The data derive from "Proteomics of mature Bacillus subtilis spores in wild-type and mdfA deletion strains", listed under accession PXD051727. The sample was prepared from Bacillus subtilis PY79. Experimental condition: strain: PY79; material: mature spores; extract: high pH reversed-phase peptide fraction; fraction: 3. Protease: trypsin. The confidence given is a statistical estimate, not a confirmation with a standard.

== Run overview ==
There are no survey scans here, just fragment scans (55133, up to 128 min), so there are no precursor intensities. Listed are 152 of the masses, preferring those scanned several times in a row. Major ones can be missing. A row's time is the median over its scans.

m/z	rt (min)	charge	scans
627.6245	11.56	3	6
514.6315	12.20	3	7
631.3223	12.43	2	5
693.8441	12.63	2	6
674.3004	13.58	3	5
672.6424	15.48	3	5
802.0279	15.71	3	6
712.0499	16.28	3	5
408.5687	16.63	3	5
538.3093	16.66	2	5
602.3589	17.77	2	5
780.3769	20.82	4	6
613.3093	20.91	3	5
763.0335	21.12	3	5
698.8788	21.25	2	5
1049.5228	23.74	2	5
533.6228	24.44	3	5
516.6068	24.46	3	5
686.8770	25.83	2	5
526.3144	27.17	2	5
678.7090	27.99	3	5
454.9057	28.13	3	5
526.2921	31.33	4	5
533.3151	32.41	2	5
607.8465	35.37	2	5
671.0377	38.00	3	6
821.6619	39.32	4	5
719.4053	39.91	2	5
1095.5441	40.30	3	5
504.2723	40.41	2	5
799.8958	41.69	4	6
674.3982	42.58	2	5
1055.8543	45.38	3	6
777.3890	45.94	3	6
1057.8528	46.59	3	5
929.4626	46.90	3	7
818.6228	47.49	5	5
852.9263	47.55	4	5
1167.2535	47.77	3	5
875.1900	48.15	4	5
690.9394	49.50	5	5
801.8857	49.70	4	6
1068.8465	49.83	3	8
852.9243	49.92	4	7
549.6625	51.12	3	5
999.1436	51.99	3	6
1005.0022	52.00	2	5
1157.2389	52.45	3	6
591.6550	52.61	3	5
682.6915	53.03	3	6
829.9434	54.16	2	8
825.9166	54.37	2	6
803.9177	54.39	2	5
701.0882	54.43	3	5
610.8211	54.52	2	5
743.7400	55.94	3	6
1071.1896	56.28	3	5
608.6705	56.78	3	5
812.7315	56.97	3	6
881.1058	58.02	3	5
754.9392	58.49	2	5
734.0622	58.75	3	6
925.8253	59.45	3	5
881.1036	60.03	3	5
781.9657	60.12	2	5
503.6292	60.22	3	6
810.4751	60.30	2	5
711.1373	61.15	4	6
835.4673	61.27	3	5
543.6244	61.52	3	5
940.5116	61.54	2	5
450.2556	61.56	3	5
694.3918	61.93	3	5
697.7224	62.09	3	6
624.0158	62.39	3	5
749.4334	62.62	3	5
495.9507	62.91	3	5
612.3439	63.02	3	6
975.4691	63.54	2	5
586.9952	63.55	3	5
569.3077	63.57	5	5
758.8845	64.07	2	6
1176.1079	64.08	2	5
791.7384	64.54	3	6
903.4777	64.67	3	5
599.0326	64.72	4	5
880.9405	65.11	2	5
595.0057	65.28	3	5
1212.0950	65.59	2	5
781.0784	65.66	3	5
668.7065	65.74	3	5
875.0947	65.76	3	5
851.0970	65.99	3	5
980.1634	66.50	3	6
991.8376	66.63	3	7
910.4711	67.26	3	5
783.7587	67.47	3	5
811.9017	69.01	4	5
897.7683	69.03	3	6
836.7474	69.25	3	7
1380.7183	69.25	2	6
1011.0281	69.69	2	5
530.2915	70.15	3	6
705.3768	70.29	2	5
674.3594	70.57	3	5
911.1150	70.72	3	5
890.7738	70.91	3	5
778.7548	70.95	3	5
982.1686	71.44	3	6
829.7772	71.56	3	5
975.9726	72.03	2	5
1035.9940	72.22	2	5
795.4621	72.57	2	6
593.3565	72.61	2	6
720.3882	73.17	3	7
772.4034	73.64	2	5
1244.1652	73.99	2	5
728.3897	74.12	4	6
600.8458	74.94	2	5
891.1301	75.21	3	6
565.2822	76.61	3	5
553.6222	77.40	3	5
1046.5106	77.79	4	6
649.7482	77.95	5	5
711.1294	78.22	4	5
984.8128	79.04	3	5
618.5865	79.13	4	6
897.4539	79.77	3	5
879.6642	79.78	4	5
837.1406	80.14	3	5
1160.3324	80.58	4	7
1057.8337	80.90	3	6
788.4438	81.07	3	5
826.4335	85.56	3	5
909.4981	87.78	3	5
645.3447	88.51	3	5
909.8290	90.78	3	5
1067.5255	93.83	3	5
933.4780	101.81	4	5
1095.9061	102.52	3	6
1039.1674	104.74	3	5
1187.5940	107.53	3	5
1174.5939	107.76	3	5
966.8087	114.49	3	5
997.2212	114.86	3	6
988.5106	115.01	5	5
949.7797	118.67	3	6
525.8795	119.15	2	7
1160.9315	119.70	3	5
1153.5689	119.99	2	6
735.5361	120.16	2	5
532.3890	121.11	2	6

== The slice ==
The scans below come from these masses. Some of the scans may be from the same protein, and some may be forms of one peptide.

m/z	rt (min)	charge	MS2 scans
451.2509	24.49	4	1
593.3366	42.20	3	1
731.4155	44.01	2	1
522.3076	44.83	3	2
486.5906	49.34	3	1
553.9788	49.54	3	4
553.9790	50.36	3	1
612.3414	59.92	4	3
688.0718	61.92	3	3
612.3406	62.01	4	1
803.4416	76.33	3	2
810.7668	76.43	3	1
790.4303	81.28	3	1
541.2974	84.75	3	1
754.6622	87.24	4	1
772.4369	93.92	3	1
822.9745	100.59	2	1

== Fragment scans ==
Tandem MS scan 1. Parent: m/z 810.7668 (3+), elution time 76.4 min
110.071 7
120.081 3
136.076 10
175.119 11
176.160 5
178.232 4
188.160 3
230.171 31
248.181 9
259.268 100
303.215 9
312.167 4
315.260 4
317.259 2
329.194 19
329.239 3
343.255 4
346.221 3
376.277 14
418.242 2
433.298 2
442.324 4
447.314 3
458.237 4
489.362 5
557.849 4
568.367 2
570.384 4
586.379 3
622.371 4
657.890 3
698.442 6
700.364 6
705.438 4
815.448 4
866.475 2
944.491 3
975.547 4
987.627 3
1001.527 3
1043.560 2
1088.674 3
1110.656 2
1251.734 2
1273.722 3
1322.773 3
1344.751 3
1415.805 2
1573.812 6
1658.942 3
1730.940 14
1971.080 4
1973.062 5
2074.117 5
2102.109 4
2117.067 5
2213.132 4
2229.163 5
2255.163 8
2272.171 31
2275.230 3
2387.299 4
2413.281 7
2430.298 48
First choice: [+229.1629]-K[+229.1629]ISAETYAAVTDIEEPGR plus a sodium ion in place of a proton (+21.982 Da), site not determined - low, 40%
Source protein: Lon protease 1 (lon1, P37945), if the peptide is right
Labelled peaks: 2430.298 = parent; 230.171 = tag ion; 329.194 = y3; 1730.940 = b12; 175.119 = y1; 136.076 = Y immonium; 700.364 = y6; 1973.062 = b14; 2074.117 = a15; 2102.109 = b15; 458.237 = y4; 312.167 = y3-NH3; 987.627 = b5; 1322.773 = b8; 1088.674 = b6; 1251.734 = b7

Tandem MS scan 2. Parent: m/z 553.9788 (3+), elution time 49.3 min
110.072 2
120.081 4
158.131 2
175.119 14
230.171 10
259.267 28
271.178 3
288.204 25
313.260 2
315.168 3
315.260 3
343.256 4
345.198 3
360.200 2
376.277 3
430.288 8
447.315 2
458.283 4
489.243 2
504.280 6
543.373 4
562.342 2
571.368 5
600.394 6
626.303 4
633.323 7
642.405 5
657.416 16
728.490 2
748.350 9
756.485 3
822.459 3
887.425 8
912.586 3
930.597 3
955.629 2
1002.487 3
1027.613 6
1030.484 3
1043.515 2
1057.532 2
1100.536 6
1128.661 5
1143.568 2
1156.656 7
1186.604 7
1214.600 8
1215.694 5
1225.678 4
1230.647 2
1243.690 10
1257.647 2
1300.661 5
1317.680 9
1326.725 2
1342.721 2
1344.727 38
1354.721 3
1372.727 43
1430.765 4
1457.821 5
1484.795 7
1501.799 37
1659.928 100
First choice: [+229.1629]-ISLGGVRDESEIR - very high, 99%
Source protein: Lon protease 1 (lon1, P37945)
Labelled peaks: 1659.928 = parent; 1372.727 = b11; 288.204 = y2; 657.416 = b5; 175.119 = y1; 1243.690 = b10; 230.171 = tag ion; 748.350 = y6; 1317.680 = y12; 887.425 = y7-NH3; 430.288 = b2; 1156.656 = b9; 633.323 = y5; 1100.536 = y10-NH3; 1027.613 = b8; 600.394 = b4; 504.280 = y4; 1300.661 = y12-NH3; 1215.694 = a10; 1128.661 = a9; 343.256 = b1; 543.373 = b3; 1225.678 = b10-H2O; 315.168 = int SLGG; 315.260 = a1; 756.485 = b6; 1354.721 = b11-H2O; 912.586 = b7; 271.178 = y2-NH3; 728.490 = a6; 1043.515 = y9-NH3; 1230.647 = y11
Further peaks fit a co-eluting peptide: [+229.1629]-DILAFQDHEGQR (3+), giving 360.200 = y3; 458.283 = b2; 489.243 = y4; 571.368 = b3; 626.303 = y5; 642.405 = b4

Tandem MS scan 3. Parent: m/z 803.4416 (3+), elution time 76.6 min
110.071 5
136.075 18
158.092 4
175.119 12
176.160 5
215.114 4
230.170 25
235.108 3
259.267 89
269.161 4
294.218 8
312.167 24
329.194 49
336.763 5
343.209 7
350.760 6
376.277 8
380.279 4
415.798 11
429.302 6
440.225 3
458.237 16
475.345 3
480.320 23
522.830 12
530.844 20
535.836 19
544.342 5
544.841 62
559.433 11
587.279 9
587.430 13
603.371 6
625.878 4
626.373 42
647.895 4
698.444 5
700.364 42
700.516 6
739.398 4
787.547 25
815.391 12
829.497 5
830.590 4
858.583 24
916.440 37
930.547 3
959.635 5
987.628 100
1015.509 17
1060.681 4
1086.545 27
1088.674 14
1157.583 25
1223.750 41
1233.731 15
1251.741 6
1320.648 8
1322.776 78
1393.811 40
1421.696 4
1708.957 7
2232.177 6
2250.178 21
First choice: [+229.1629]-K[+229.1629]ISAETYAAVTDIEEPGR - very high, 99%
Source protein: Lon protease 1 (lon1, P37945)
Labelled peaks: 987.628 = b5; 1322.776 = b8; 544.841 = b6++; 329.194 = y3; 700.364 = y6; 626.373 = b7++; 1223.750 = a7; 1393.811 = b9; 916.440 = y8; 1086.545 = y10; 1157.583 = y11; 787.547 = b3; 230.170 = tag ion; 858.583 = b4; 312.167 = y3-NH3; 535.836 = b6-H2O++; 136.075 = Y immonium; 1015.509 = y9; 458.237 = y4; 1233.731 = b7-H2O; 1088.674 = b6; 587.430 = b1; 815.391 = y7; 175.119 = y1; 559.433 = a1; 587.279 = y5; 1320.648 = y12; 294.218 = b1++; 1708.957 = b12; 1251.741 = b7; 700.516 = b2; 350.760 = b2++; 959.635 = a5; 830.590 = a4; 1421.696 = y13; 158.092 = y1-NH3; 215.114 = y2-NH3; 1060.681 = a6; 440.225 = y4-H2O; 235.108 = int YA

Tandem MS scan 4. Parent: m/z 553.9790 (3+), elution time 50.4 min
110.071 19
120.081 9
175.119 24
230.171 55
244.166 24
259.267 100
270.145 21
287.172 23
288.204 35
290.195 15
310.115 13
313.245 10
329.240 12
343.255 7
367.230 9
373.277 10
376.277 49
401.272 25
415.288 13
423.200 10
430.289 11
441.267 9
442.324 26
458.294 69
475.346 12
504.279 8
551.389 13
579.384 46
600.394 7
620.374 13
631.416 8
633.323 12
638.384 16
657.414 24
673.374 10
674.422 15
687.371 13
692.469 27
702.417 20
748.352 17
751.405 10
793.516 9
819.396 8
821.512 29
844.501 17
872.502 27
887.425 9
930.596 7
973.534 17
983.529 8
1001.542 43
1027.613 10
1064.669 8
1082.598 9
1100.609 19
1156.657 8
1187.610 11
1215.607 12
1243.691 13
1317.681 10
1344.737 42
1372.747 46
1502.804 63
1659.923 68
The same precursor as scan 2. Recurring here: scan 2's b9, b10, y1, y2, y4, y5, y6 and y12.
First choice: [+229.1629]-ISLGGVRDESEIR - very high, 99%
Source protein: Lon protease 1 (lon1, P37945)
Labelled peaks: 1659.923 = parent; 230.171 = tag ion; 288.204 = y2; 657.414 = b5; 175.119 = y1; 748.352 = y6; 1243.691 = b10; 633.323 = y5; 430.289 = b2; 1317.681 = y12; 1027.613 = b8; 887.425 = y7-NH3; 504.279 = y4; 1156.657 = b9; 343.255 = b1; 600.394 = b4

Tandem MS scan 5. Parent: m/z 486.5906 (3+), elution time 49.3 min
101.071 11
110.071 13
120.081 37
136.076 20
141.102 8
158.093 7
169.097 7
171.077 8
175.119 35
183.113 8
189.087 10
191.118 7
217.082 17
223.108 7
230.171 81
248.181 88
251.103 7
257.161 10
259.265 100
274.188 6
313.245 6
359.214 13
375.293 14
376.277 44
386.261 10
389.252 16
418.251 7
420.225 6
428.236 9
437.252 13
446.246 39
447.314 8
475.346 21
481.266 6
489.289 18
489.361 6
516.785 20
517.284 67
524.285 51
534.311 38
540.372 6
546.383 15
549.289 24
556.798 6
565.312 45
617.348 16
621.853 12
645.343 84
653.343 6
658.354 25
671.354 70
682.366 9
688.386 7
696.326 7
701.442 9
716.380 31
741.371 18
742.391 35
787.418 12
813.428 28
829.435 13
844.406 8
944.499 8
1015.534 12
First choice: [+229.1629]-ESAQAAFSYVR - very high, 99%
Source protein: Lon protease 1 (lon1, P37945)
Labelled peaks: 645.343 = b4; 230.171 = tag ion; 671.354 = y5; 517.284 = b3; 524.285 = y4; 446.246 = b2; 120.081 = F immonium; 742.391 = y6; 175.119 = y1; 716.380 = b5; 813.428 = y7; 136.076 = Y immonium; 489.289 = a3; 617.348 = a4; 359.214 = b1; 437.252 = y3; 787.418 = b6; 101.071 = Q immonium; 257.161 = y2-NH3; 428.236 = b2-H2O; 158.093 = y1-NH3; 688.386 = a5; 251.103 = int SY; 418.251 = a2; 223.108 = int SY-CO; 420.225 = y3-NH3; 274.188 = y2; 653.343 = y5-H2O

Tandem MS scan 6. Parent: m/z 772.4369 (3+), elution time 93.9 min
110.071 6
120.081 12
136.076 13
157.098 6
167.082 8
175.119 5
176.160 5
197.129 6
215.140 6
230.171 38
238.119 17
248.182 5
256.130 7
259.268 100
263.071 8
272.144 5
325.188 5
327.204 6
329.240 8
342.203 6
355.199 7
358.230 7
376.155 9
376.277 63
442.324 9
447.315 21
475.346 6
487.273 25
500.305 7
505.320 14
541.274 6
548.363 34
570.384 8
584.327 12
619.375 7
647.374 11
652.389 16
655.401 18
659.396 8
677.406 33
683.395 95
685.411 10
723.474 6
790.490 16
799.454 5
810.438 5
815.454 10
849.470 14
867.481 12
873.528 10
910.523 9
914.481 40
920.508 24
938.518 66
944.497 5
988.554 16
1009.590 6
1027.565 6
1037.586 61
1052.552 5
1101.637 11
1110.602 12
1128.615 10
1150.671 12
First choice: [+229.1629]-QEPVPSAVILDM[+15.9949]LETAK[+229.1629] - very high, 99%
Source protein: Putative NAD(P)H nitroreductase YfhC (yfhC, O31571)
Labelled peaks: 683.395 = b4; 938.518 = b7; 376.277 = y1; 1037.586 = b8; 230.171 = tag ion; 548.363 = y3; 677.406 = y4; 487.273 = b2; 920.508 = b7-H2O; 447.315 = y2; 655.401 = a4; 238.119 = int PSA-H2O; 988.554 = y7-CH4SO; 790.490 = y5; 849.470 = b6-H2O; 867.481 = b6; 584.327 = b3; 1150.671 = b9; 1101.637 = y8-CH4SO; 873.528 = y6-CH4SO; 376.155 = int LDM[+15.9949]; 910.523 = a7; 263.071 = int DM[+15.9949]; 659.396 = y4-H2O; 358.230 = b1; 256.130 = int PSA; 355.199 = int VPSA; 342.203 = int ILD; 197.129 = int PV; 1009.590 = a8; 1052.552 = y7

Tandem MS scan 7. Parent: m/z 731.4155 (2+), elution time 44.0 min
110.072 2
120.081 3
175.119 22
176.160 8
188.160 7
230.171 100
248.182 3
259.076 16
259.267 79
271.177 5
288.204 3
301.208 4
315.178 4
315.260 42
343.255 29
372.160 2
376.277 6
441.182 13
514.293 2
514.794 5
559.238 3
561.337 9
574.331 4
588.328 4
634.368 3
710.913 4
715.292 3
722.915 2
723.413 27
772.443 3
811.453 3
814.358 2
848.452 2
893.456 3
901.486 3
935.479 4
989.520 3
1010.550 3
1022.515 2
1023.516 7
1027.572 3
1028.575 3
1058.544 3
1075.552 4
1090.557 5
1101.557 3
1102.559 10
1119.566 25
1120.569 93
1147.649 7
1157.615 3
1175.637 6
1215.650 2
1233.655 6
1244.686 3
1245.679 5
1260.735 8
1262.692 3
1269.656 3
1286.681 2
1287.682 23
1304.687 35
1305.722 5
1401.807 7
First choice: [+229.1629]-IPSSSAESSVIR - high, 90%
Source protein: Lon protease 1 (lon1, P37945)
Labelled peaks: 230.171 = tag ion; 315.260 = a1; 343.255 = b1; 1119.566 = y11; 175.119 = y1; 561.337 = y5; 271.177 = y2-NH3; 1075.552 = b9; 935.479 = y9; 559.238 = int PSSSAE; 901.486 = b7; 1101.557 = y11-H2O; 772.443 = b6; 288.204 = y2; 1022.515 = y10; 848.452 = y8

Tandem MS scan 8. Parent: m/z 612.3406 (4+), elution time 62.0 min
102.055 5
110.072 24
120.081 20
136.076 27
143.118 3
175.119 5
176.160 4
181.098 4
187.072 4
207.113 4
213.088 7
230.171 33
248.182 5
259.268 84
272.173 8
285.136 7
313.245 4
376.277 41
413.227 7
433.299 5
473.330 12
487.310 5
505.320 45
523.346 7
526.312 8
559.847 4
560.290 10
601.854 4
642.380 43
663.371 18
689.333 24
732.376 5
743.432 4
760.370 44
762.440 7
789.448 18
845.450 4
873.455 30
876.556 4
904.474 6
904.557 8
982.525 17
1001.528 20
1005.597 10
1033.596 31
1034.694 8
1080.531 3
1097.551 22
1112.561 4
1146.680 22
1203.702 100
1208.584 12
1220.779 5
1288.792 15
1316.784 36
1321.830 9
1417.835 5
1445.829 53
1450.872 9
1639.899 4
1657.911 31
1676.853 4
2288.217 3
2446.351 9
First choice: [+229.1629]-SK[+229.1629]TEELGIEPDFHEK[+229.1629] - very high, 99%
Source protein: Lon protease 1 (lon1, P37945)
Labelled peaks: 1203.702 = b7; 1445.829 = b9; 505.320 = y2; 642.380 = y3; 376.277 = y1; 1316.784 = b8; 230.171 = tag ion; 1033.596 = b5; 1657.911 = b11; 110.072 = H immonium; 1146.680 = b6; 1001.528 = y6; 120.081 = F immonium; 789.448 = y4; 1288.792 = a8; 1005.597 = a5; 2446.351 = parent; 904.557 = b4; 213.088 = int PD; 285.136 = int FH; 904.474 = y5; 487.310 = y2-H2O; 1417.835 = a9; 102.055 = E immonium; 876.556 = a4; 1639.899 = b11-H2O; 1112.561 = y7-H2O

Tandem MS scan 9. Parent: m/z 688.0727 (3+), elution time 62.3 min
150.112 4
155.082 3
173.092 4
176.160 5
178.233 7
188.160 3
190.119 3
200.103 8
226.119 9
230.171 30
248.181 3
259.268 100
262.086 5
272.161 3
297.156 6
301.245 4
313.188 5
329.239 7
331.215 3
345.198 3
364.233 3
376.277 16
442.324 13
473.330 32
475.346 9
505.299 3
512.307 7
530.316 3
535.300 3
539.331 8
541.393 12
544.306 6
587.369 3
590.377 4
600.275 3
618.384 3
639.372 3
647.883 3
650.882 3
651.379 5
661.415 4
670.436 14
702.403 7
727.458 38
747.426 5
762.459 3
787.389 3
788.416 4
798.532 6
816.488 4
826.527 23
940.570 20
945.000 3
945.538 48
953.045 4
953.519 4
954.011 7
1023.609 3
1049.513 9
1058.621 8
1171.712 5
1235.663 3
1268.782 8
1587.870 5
First choice: [+229.1629]-DK[+229.1629]QDILETADVK[+229.1629] - very high, 99%
Source protein: Lon protease 1 (lon1, P37945)
Labelled peaks: 945.538 = b4; 230.171 = tag ion; 376.277 = y1; 475.346 = y2; 1058.621 = b5; 1587.870 = b10; 1171.712 = b6; 661.415 = y4; 590.377 = y3; 345.198 = b1; 762.459 = y5; 650.882 = b7++

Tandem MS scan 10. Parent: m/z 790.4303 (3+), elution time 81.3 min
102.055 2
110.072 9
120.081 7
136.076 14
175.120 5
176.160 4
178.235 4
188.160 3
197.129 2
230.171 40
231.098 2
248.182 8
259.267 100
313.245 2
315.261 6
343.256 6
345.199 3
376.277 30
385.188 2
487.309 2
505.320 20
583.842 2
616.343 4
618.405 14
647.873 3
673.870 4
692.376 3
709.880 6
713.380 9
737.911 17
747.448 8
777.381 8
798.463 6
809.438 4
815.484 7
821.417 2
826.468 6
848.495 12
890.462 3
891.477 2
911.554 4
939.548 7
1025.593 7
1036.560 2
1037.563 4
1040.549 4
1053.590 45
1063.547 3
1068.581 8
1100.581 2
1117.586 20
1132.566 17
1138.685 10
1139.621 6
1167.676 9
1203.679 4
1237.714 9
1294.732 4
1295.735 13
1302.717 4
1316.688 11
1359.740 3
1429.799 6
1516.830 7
First choice: [+229.1629]-DRM[+15.9949]EIINIAGYTEIEK[+229.1629] - very high, 99%
Source protein: Lon protease 1 (lon1, P37945)
Labelled peaks: 1053.590 = b7-CH4SO; 230.171 = tag ion; 376.277 = y1; 1117.586 = b7; 505.320 = y2; 136.076 = Y immonium; 618.405 = y3; 848.495 = y5; 713.380 = b4-CH4SO; 1237.714 = b9-CH4SO; 1068.581 = y7; 747.448 = y4; 777.381 = b4; 939.548 = b6-CH4SO; 826.468 = b5-CH4SO; 1139.621 = y8; 1294.732 = b10-CH4SO; 890.462 = b5; 345.199 = b1; 102.055 = E immonium; 487.309 = y2-H2O

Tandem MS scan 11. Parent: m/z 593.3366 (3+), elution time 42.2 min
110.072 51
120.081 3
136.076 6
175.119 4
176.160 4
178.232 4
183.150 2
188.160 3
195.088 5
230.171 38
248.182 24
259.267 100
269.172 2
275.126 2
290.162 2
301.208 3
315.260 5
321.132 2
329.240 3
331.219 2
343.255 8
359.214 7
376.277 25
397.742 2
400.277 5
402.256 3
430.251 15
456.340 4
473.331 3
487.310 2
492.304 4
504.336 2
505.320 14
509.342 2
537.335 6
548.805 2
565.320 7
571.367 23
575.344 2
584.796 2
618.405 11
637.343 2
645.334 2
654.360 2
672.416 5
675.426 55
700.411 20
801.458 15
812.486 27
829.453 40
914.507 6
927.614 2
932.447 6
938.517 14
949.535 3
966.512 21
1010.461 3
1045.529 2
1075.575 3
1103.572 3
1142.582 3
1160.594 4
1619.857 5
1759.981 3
First choice: [+229.1629]-LLDEEHHGLEK[+229.1629] - high, 90%
Source protein: Lon protease 1 (lon1, P37945)
Labelled peaks: 675.426 = y4; 110.072 = H immonium; 829.453 = b5; 230.171 = tag ion; 812.486 = y5; 376.277 = y1; 571.367 = b3; 966.512 = b6; 700.411 = b4; 801.458 = a5; 505.320 = y2; 938.517 = a6; 618.405 = y3; 343.255 = b1; 672.416 = a4; 195.088 = int HG; 315.260 = a1; 456.340 = b2; 1160.594 = b8; 1142.582 = b8-H2O; 1075.575 = a7; 1103.572 = b7; 275.126 = int HH; 487.310 = y2-H2O; 637.343 = b9++; 397.742 = y5-H2O++

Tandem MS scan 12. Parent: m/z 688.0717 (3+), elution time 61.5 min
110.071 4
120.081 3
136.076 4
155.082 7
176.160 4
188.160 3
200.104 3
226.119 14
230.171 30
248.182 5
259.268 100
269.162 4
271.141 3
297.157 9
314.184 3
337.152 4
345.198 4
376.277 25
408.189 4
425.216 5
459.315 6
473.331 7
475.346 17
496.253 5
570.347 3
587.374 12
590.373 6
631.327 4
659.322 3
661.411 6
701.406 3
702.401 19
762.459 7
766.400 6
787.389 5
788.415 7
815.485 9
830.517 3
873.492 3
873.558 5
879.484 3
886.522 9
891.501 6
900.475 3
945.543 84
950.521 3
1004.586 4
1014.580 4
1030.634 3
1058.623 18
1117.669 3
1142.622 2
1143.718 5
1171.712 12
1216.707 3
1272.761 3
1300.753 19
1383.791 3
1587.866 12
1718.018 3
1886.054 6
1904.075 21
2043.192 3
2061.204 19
Same precursor as scan 9. Shared peaks include scan 9's b5, b6, b10, y1, y2, y3, y4 and y5.
First choice: [+229.1629]-DK[+229.1629]QDILETADVK[+229.1629] - very high, 99%
Source protein: Lon protease 1 (lon1, P37945)
Labelled peaks: 945.543 = b4; 230.171 = tag ion; 376.277 = y1; 1300.753 = b7; 1058.623 = b5; 475.346 = y2; 1171.712 = b6; 1587.866 = b10; 762.459 = y5; 661.411 = y4; 891.501 = y6; 590.373 = y3; 1143.718 = a6; 1004.586 = y7; 345.198 = b1; 1030.634 = a5; 1383.791 = b8-H2O; 1117.669 = y8; 1272.761 = a7; 873.492 = y6-H2O; 701.406 = b8++; 830.517 = b3; 1718.018 = y11

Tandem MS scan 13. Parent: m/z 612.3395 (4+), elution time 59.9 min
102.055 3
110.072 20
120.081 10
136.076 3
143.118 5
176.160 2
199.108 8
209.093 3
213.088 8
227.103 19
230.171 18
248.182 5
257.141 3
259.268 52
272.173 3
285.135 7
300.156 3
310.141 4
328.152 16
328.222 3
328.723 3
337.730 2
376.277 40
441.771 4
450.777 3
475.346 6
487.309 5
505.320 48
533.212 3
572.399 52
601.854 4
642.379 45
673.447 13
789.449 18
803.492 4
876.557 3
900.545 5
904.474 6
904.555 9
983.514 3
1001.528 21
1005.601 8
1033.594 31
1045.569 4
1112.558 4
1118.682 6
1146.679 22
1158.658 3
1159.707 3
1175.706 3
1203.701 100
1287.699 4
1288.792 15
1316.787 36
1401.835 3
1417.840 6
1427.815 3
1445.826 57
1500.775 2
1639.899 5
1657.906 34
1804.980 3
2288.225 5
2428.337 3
The same precursor as scan 8, but 2 min earlier. Recurring here: scan 8's b9, b11, y1, y2, y3, y4, y5 and y6.
First choice: [+229.1629]-SK[+229.1629]TEELGIEPDFHEK[+229.1629] - very high, 99%
Source protein: Lon protease 1 (lon1, P37945)
Labelled peaks: 1203.701 = b7; 1445.826 = b9; 505.320 = y2; 642.379 = y3; 376.277 = y1; 1316.787 = b8; 1657.906 = b11; 1033.594 = b5; 1146.679 = b6; 1001.528 = y6; 110.072 = H immonium; 227.103 = int EP; 789.449 = y4; 230.171 = tag ion; 1288.792 = a8; 120.081 = F immonium; 904.555 = b4; 1005.601 = a5; 199.108 = int EP-CO; 213.088 = int PD; 285.135 = int FH; 904.474 = y5; 1417.840 = a9; 1118.682 = a6; 1639.899 = b11-H2O; 487.309 = y2-H2O; 1112.558 = y7-H2O; 983.514 = y6-H2O; 1804.980 = b12; 1175.706 = a7; 102.055 = E immonium; 876.557 = a4; 257.141 = int FH-CO; 1427.815 = b9-H2O; 209.093 = int EP-H2O; 300.156 = int ELG

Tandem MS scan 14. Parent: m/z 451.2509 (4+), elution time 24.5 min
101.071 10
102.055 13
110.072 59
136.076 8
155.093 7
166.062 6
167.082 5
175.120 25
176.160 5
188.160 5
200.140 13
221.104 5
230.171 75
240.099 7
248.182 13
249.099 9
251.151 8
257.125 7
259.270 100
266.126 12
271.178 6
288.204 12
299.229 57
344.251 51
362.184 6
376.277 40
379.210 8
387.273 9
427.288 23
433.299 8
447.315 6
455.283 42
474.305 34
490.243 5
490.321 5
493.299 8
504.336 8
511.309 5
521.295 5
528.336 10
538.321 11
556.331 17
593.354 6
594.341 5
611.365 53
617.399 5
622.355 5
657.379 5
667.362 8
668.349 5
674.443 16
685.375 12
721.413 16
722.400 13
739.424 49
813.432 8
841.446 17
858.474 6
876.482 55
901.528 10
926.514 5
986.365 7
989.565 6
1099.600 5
First choice: [+229.1629]-PQTEQIHQHSVLR - very high, 99%
Source protein: Putative NAD(P)H nitroreductase YfhC (yfhC, O31571)
Labelled peaks: 230.171 = tag ion; 110.072 = H immonium; 299.229 = a1; 876.482 = y7; 611.365 = y5; 739.424 = y6; 455.283 = b2; 474.305 = y4; 175.120 = y1; 427.288 = a2; 556.331 = b3; 721.413 = y6-H2O; 722.400 = y6-NH3; 102.055 = E immonium; 288.204 = y2; 266.126 = int HQ; 685.375 = b4; 538.321 = b3-H2O; 101.071 = Q immonium; 528.336 = a3; 387.273 = y3; 251.151 = int IH; 813.432 = b5; 379.210 = int QIH; 667.362 = b4-H2O; 593.354 = y5-H2O; 858.474 = y7-H2O; 989.565 = y8; 271.178 = y2-NH3; 594.341 = y5-NH3; 926.514 = b6; 657.379 = a4; 668.349 = b4-NH3

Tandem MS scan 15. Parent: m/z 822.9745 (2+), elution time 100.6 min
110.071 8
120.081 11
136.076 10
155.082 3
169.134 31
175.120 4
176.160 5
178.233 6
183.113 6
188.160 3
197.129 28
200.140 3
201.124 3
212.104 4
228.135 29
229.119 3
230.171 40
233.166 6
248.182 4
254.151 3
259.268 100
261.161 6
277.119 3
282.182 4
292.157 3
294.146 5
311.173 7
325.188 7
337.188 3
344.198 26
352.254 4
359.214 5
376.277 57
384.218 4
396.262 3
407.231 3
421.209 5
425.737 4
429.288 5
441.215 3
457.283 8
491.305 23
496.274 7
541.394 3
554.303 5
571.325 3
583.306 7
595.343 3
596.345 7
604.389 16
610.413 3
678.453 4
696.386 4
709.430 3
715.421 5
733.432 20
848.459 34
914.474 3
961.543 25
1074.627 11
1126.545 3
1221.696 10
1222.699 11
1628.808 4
First choice: LNPVFLLDEIDK[+229.1629] - very high, 99%
Source protein: Lon protease 1 (lon1, P37945)
Labelled peaks: 376.277 = y1; 230.171 = tag ion; 848.459 = y5; 228.135 = b2; 344.198 = int PVF; 961.543 = y6; 491.305 = y2; 733.432 = y4; 604.389 = y3; 1222.699 = y8 M+1; 120.081 = F immonium; 1074.627 = y7; 1221.696 = y8; 457.283 = int PVFL; 325.188 = b3; 311.173 = int NPV; 715.421 = y4-H2O; 554.303 = b5-NH3; 407.231 = b4-NH3; 571.325 = b5; 200.140 = a2

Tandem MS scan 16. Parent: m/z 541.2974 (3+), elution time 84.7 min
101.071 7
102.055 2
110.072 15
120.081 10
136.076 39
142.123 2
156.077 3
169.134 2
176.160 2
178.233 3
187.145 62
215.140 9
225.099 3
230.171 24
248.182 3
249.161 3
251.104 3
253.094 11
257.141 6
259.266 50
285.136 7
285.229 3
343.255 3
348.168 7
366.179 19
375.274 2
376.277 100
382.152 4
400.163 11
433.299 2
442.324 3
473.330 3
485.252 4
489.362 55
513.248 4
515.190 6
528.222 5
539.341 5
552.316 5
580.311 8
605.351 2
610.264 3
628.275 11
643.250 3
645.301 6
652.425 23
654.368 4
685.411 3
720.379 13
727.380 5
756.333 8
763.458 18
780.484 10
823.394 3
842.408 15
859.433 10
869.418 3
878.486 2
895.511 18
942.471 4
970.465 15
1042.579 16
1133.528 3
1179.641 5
First choice: TLLDHFDQYIK[+229.1629] - very high, 99%
Source protein: Lon protease 1 (lon1, P37945)
Labelled peaks: 376.277 = y1; 187.145 = a2; 489.362 = y2; 136.076 = Y immonium; 230.171 = tag ion; 652.425 = y3; 366.179 = int LDH; 763.458 = y4-NH3; 895.511 = y5; 1042.579 = y6; 970.465 = b8; 842.408 = b7; 110.072 = H immonium; 253.094 = int DH; 400.163 = int DHF; 120.081 = F immonium; 780.484 = y4; 215.140 = b2; 580.311 = b5; 101.071 = Q immonium; 285.136 = int HF; 515.190 = int DHFD; 257.141 = int HF-CO; 1179.641 = y7; 552.316 = a5; 528.222 = int HFDQ; 727.380 = b6; 513.248 = int LDHF; 942.471 = a8; 225.099 = int DH-CO; 1133.528 = b9; 878.486 = y5-NH3

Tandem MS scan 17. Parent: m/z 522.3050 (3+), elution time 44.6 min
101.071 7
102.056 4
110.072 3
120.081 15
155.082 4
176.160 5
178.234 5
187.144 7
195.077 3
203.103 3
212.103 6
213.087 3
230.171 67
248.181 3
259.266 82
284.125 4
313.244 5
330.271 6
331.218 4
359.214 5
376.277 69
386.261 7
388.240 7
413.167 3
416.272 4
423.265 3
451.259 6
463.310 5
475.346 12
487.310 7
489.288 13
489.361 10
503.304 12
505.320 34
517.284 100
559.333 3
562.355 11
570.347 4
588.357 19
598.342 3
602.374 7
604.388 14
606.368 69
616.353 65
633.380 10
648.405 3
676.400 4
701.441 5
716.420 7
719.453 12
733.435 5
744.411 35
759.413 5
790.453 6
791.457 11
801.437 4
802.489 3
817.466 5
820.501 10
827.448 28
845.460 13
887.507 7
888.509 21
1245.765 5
First choice: [+229.1629]-TGEVQTLTEK[+229.1629] at M+1 - very high, 99%
Source protein: Lon protease 1 (lon1, P37945)
Labelled peaks: 517.284 = b3; 376.277 = y1; 606.368 = y3; 230.171 = tag ion; 616.353 = b4; 744.411 = b5; 505.320 = y2; 827.448 = b6-H2O; 588.357 = y3-H2O; 845.460 = b6; 489.288 = a3; 719.453 = y4; 820.501 = y5; 388.240 = b2; 101.071 = Q immonium; 716.420 = a5; 487.310 = y2-H2O; 701.441 = y4-H2O; 817.466 = a6; 102.056 = E immonium; 331.218 = b1; 802.489 = y5-H2O; 598.342 = b4-H2O

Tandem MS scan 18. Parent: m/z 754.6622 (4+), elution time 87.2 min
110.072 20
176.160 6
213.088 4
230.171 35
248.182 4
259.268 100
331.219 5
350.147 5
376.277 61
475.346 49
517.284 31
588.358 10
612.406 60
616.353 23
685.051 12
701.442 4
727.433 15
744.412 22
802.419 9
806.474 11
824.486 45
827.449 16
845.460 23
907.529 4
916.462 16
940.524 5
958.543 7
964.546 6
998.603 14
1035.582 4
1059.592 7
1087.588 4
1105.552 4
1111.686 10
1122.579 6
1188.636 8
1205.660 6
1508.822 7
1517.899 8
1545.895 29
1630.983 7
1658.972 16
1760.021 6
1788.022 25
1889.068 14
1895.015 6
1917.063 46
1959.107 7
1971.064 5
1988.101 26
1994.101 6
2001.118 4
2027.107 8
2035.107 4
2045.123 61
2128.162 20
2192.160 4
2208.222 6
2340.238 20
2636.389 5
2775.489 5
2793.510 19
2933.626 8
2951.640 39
First choice: [+229.1629]-TGEVQTLTEK[+229.1629]IEEAGM[+15.9949]PDHVK[+229.1629] - very high, 99%
Source protein: Lon protease 1 (lon1, P37945)
Labelled peaks: 2045.123 = b15; 376.277 = y1; 612.406 = y3; 475.346 = y2; 1917.063 = b13; 824.486 = y5; 230.171 = tag ion; 517.284 = b3; 1545.895 = b10; 1988.101 = b14; 1788.022 = b12; 616.353 = b4; 845.460 = b6; 744.412 = b5; 2128.162 = b16-CH4SO; 2340.238 = b18-CH4SO; 110.072 = H immonium; 827.449 = b6-H2O; 1658.972 = b11; 727.433 = y4; 1889.068 = a13; 806.474 = y5-H2O; 588.358 = a4; 1517.899 = a10; 2027.107 = b15-H2O; 1188.636 = b9; 1630.983 = a11; 958.543 = b7; 1059.592 = b8; 1760.021 = a12; 2208.222 = y16-CH4SO; 1994.101 = y14-CH4SO; 964.546 = y7-CH4SO; 350.147 = int PDH; 331.219 = b1; 1971.064 = b14-NH3; 907.529 = y6-CH4SO; 213.088 = int PD; 2192.160 = b16; 701.442 = int LTEK[+229.1629]; 1087.588 = b16-H2O++; 1035.582 = y8-CH4SO

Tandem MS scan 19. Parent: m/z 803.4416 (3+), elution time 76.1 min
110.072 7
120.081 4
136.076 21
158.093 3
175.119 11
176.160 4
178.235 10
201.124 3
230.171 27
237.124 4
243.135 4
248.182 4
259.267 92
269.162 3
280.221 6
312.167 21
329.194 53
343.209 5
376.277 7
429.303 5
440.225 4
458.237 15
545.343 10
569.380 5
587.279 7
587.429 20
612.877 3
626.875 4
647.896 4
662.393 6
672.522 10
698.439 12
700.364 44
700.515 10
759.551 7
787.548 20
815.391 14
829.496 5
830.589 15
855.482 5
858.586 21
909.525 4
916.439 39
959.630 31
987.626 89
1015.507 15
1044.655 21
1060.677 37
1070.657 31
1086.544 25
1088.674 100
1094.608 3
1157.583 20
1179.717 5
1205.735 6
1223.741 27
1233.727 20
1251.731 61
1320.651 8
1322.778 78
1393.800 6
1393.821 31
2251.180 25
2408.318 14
Same precursor as scan 3. Shared peaks include that scan's y5, y6, y7, y8, y9, y10, y11 and y12.
First choice: [+229.1629]-K[+229.1629]ISAETYAAVTDIEEPGR - very high, 99%
Source protein: Lon protease 1 (lon1, P37945)
Labelled peaks: 1088.674 = b6; 987.626 = b5; 1322.778 = b8; 1251.731 = b7; 329.194 = y3; 700.364 = y6; 916.439 = y8; 1060.677 = a6; 959.630 = a5; 1070.657 = b6-H2O; 230.171 = tag ion; 1223.741 = a7; 1086.544 = y10; 858.586 = b4; 312.167 = y3-NH3; 136.076 = Y immonium; 587.429 = b1; 1233.727 = b7-H2O; 787.548 = b3; 1157.583 = y11; 1015.507 = y9; 830.589 = a4; 458.237 = y4; 815.391 = y7; 2408.318 = parent; 175.119 = y1; 672.522 = a2; 700.515 = b2; 1320.651 = y12; 587.279 = y5; 759.551 = a3; 1393.800 = b9; 243.135 = int IE; 440.225 = y4-H2O; 201.124 = int IS; 158.093 = y1-NH3

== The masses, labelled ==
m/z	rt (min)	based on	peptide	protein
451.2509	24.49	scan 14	[+229.1629]-PQTEQIHQHSVLR	yfhC
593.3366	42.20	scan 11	[+229.1629]-LLDEEHHGLEK[+229.1629]	lon1
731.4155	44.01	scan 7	[+229.1629]-IPSSSAESSVIR	lon1
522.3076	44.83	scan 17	[+229.1629]-TGEVQTLTEK[+229.1629] at M+1	lon1
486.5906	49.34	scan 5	[+229.1629]-ESAQAAFSYVR	lon1
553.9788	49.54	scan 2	[+229.1629]-ISLGGVRDESEIR	lon1
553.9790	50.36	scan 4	[+229.1629]-ISLGGVRDESEIR	lon1
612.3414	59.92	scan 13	[+229.1629]-SK[+229.1629]TEELGIEPDFHEK[+229.1629]	lon1
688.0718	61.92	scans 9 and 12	[+229.1629]-DK[+229.1629]QDILETADVK[+229.1629]	lon1
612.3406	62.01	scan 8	[+229.1629]-SK[+229.1629]TEELGIEPDFHEK[+229.1629]	lon1
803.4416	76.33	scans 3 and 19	[+229.1629]-K[+229.1629]ISAETYAAVTDIEEPGR	lon1
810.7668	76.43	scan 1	[+229.1629]-K[+229.1629]ISAETYAAVTDIEEPGR and a sodium ion in place of a proton (+21.982 Da), position not fixed by the fragments (only a guess)	lon1, if the peptide is right
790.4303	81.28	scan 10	[+229.1629]-DRM[+15.9949]EIINIAGYTEIEK[+229.1629]	lon1
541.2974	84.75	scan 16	TLLDHFDQYIK[+229.1629]	lon1
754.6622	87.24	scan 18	[+229.1629]-TGEVQTLTEK[+229.1629]IEEAGM[+15.9949]PDHVK[+229.1629]	lon1
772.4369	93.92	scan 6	[+229.1629]-QEPVPSAVILDM[+15.9949]LETAK[+229.1629]	yfhC
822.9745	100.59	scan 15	LNPVFLLDEIDK[+229.1629]	lon1

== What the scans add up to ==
- Scans 2, 3, 4, 5, 7, 8, 9, 10, 11, 12, 13, 15, 16, 17, 18 and 19: 12 peptides of Lon protease 1 (lon1, P37945). These scans cover residues 131-141, 145-162, 177-188, 246-266, 279-290, 317-327, 378-390, 414-425, 482-497 and 634-659 of its 774 residues. Scan 1 may belong here too.
- Scans 6 and 14: 2 peptides of Putative NAD(P)H nitroreductase YfhC (yfhC, O31571). These scans cover residues 2-14 and 28-44 of its 194 residues.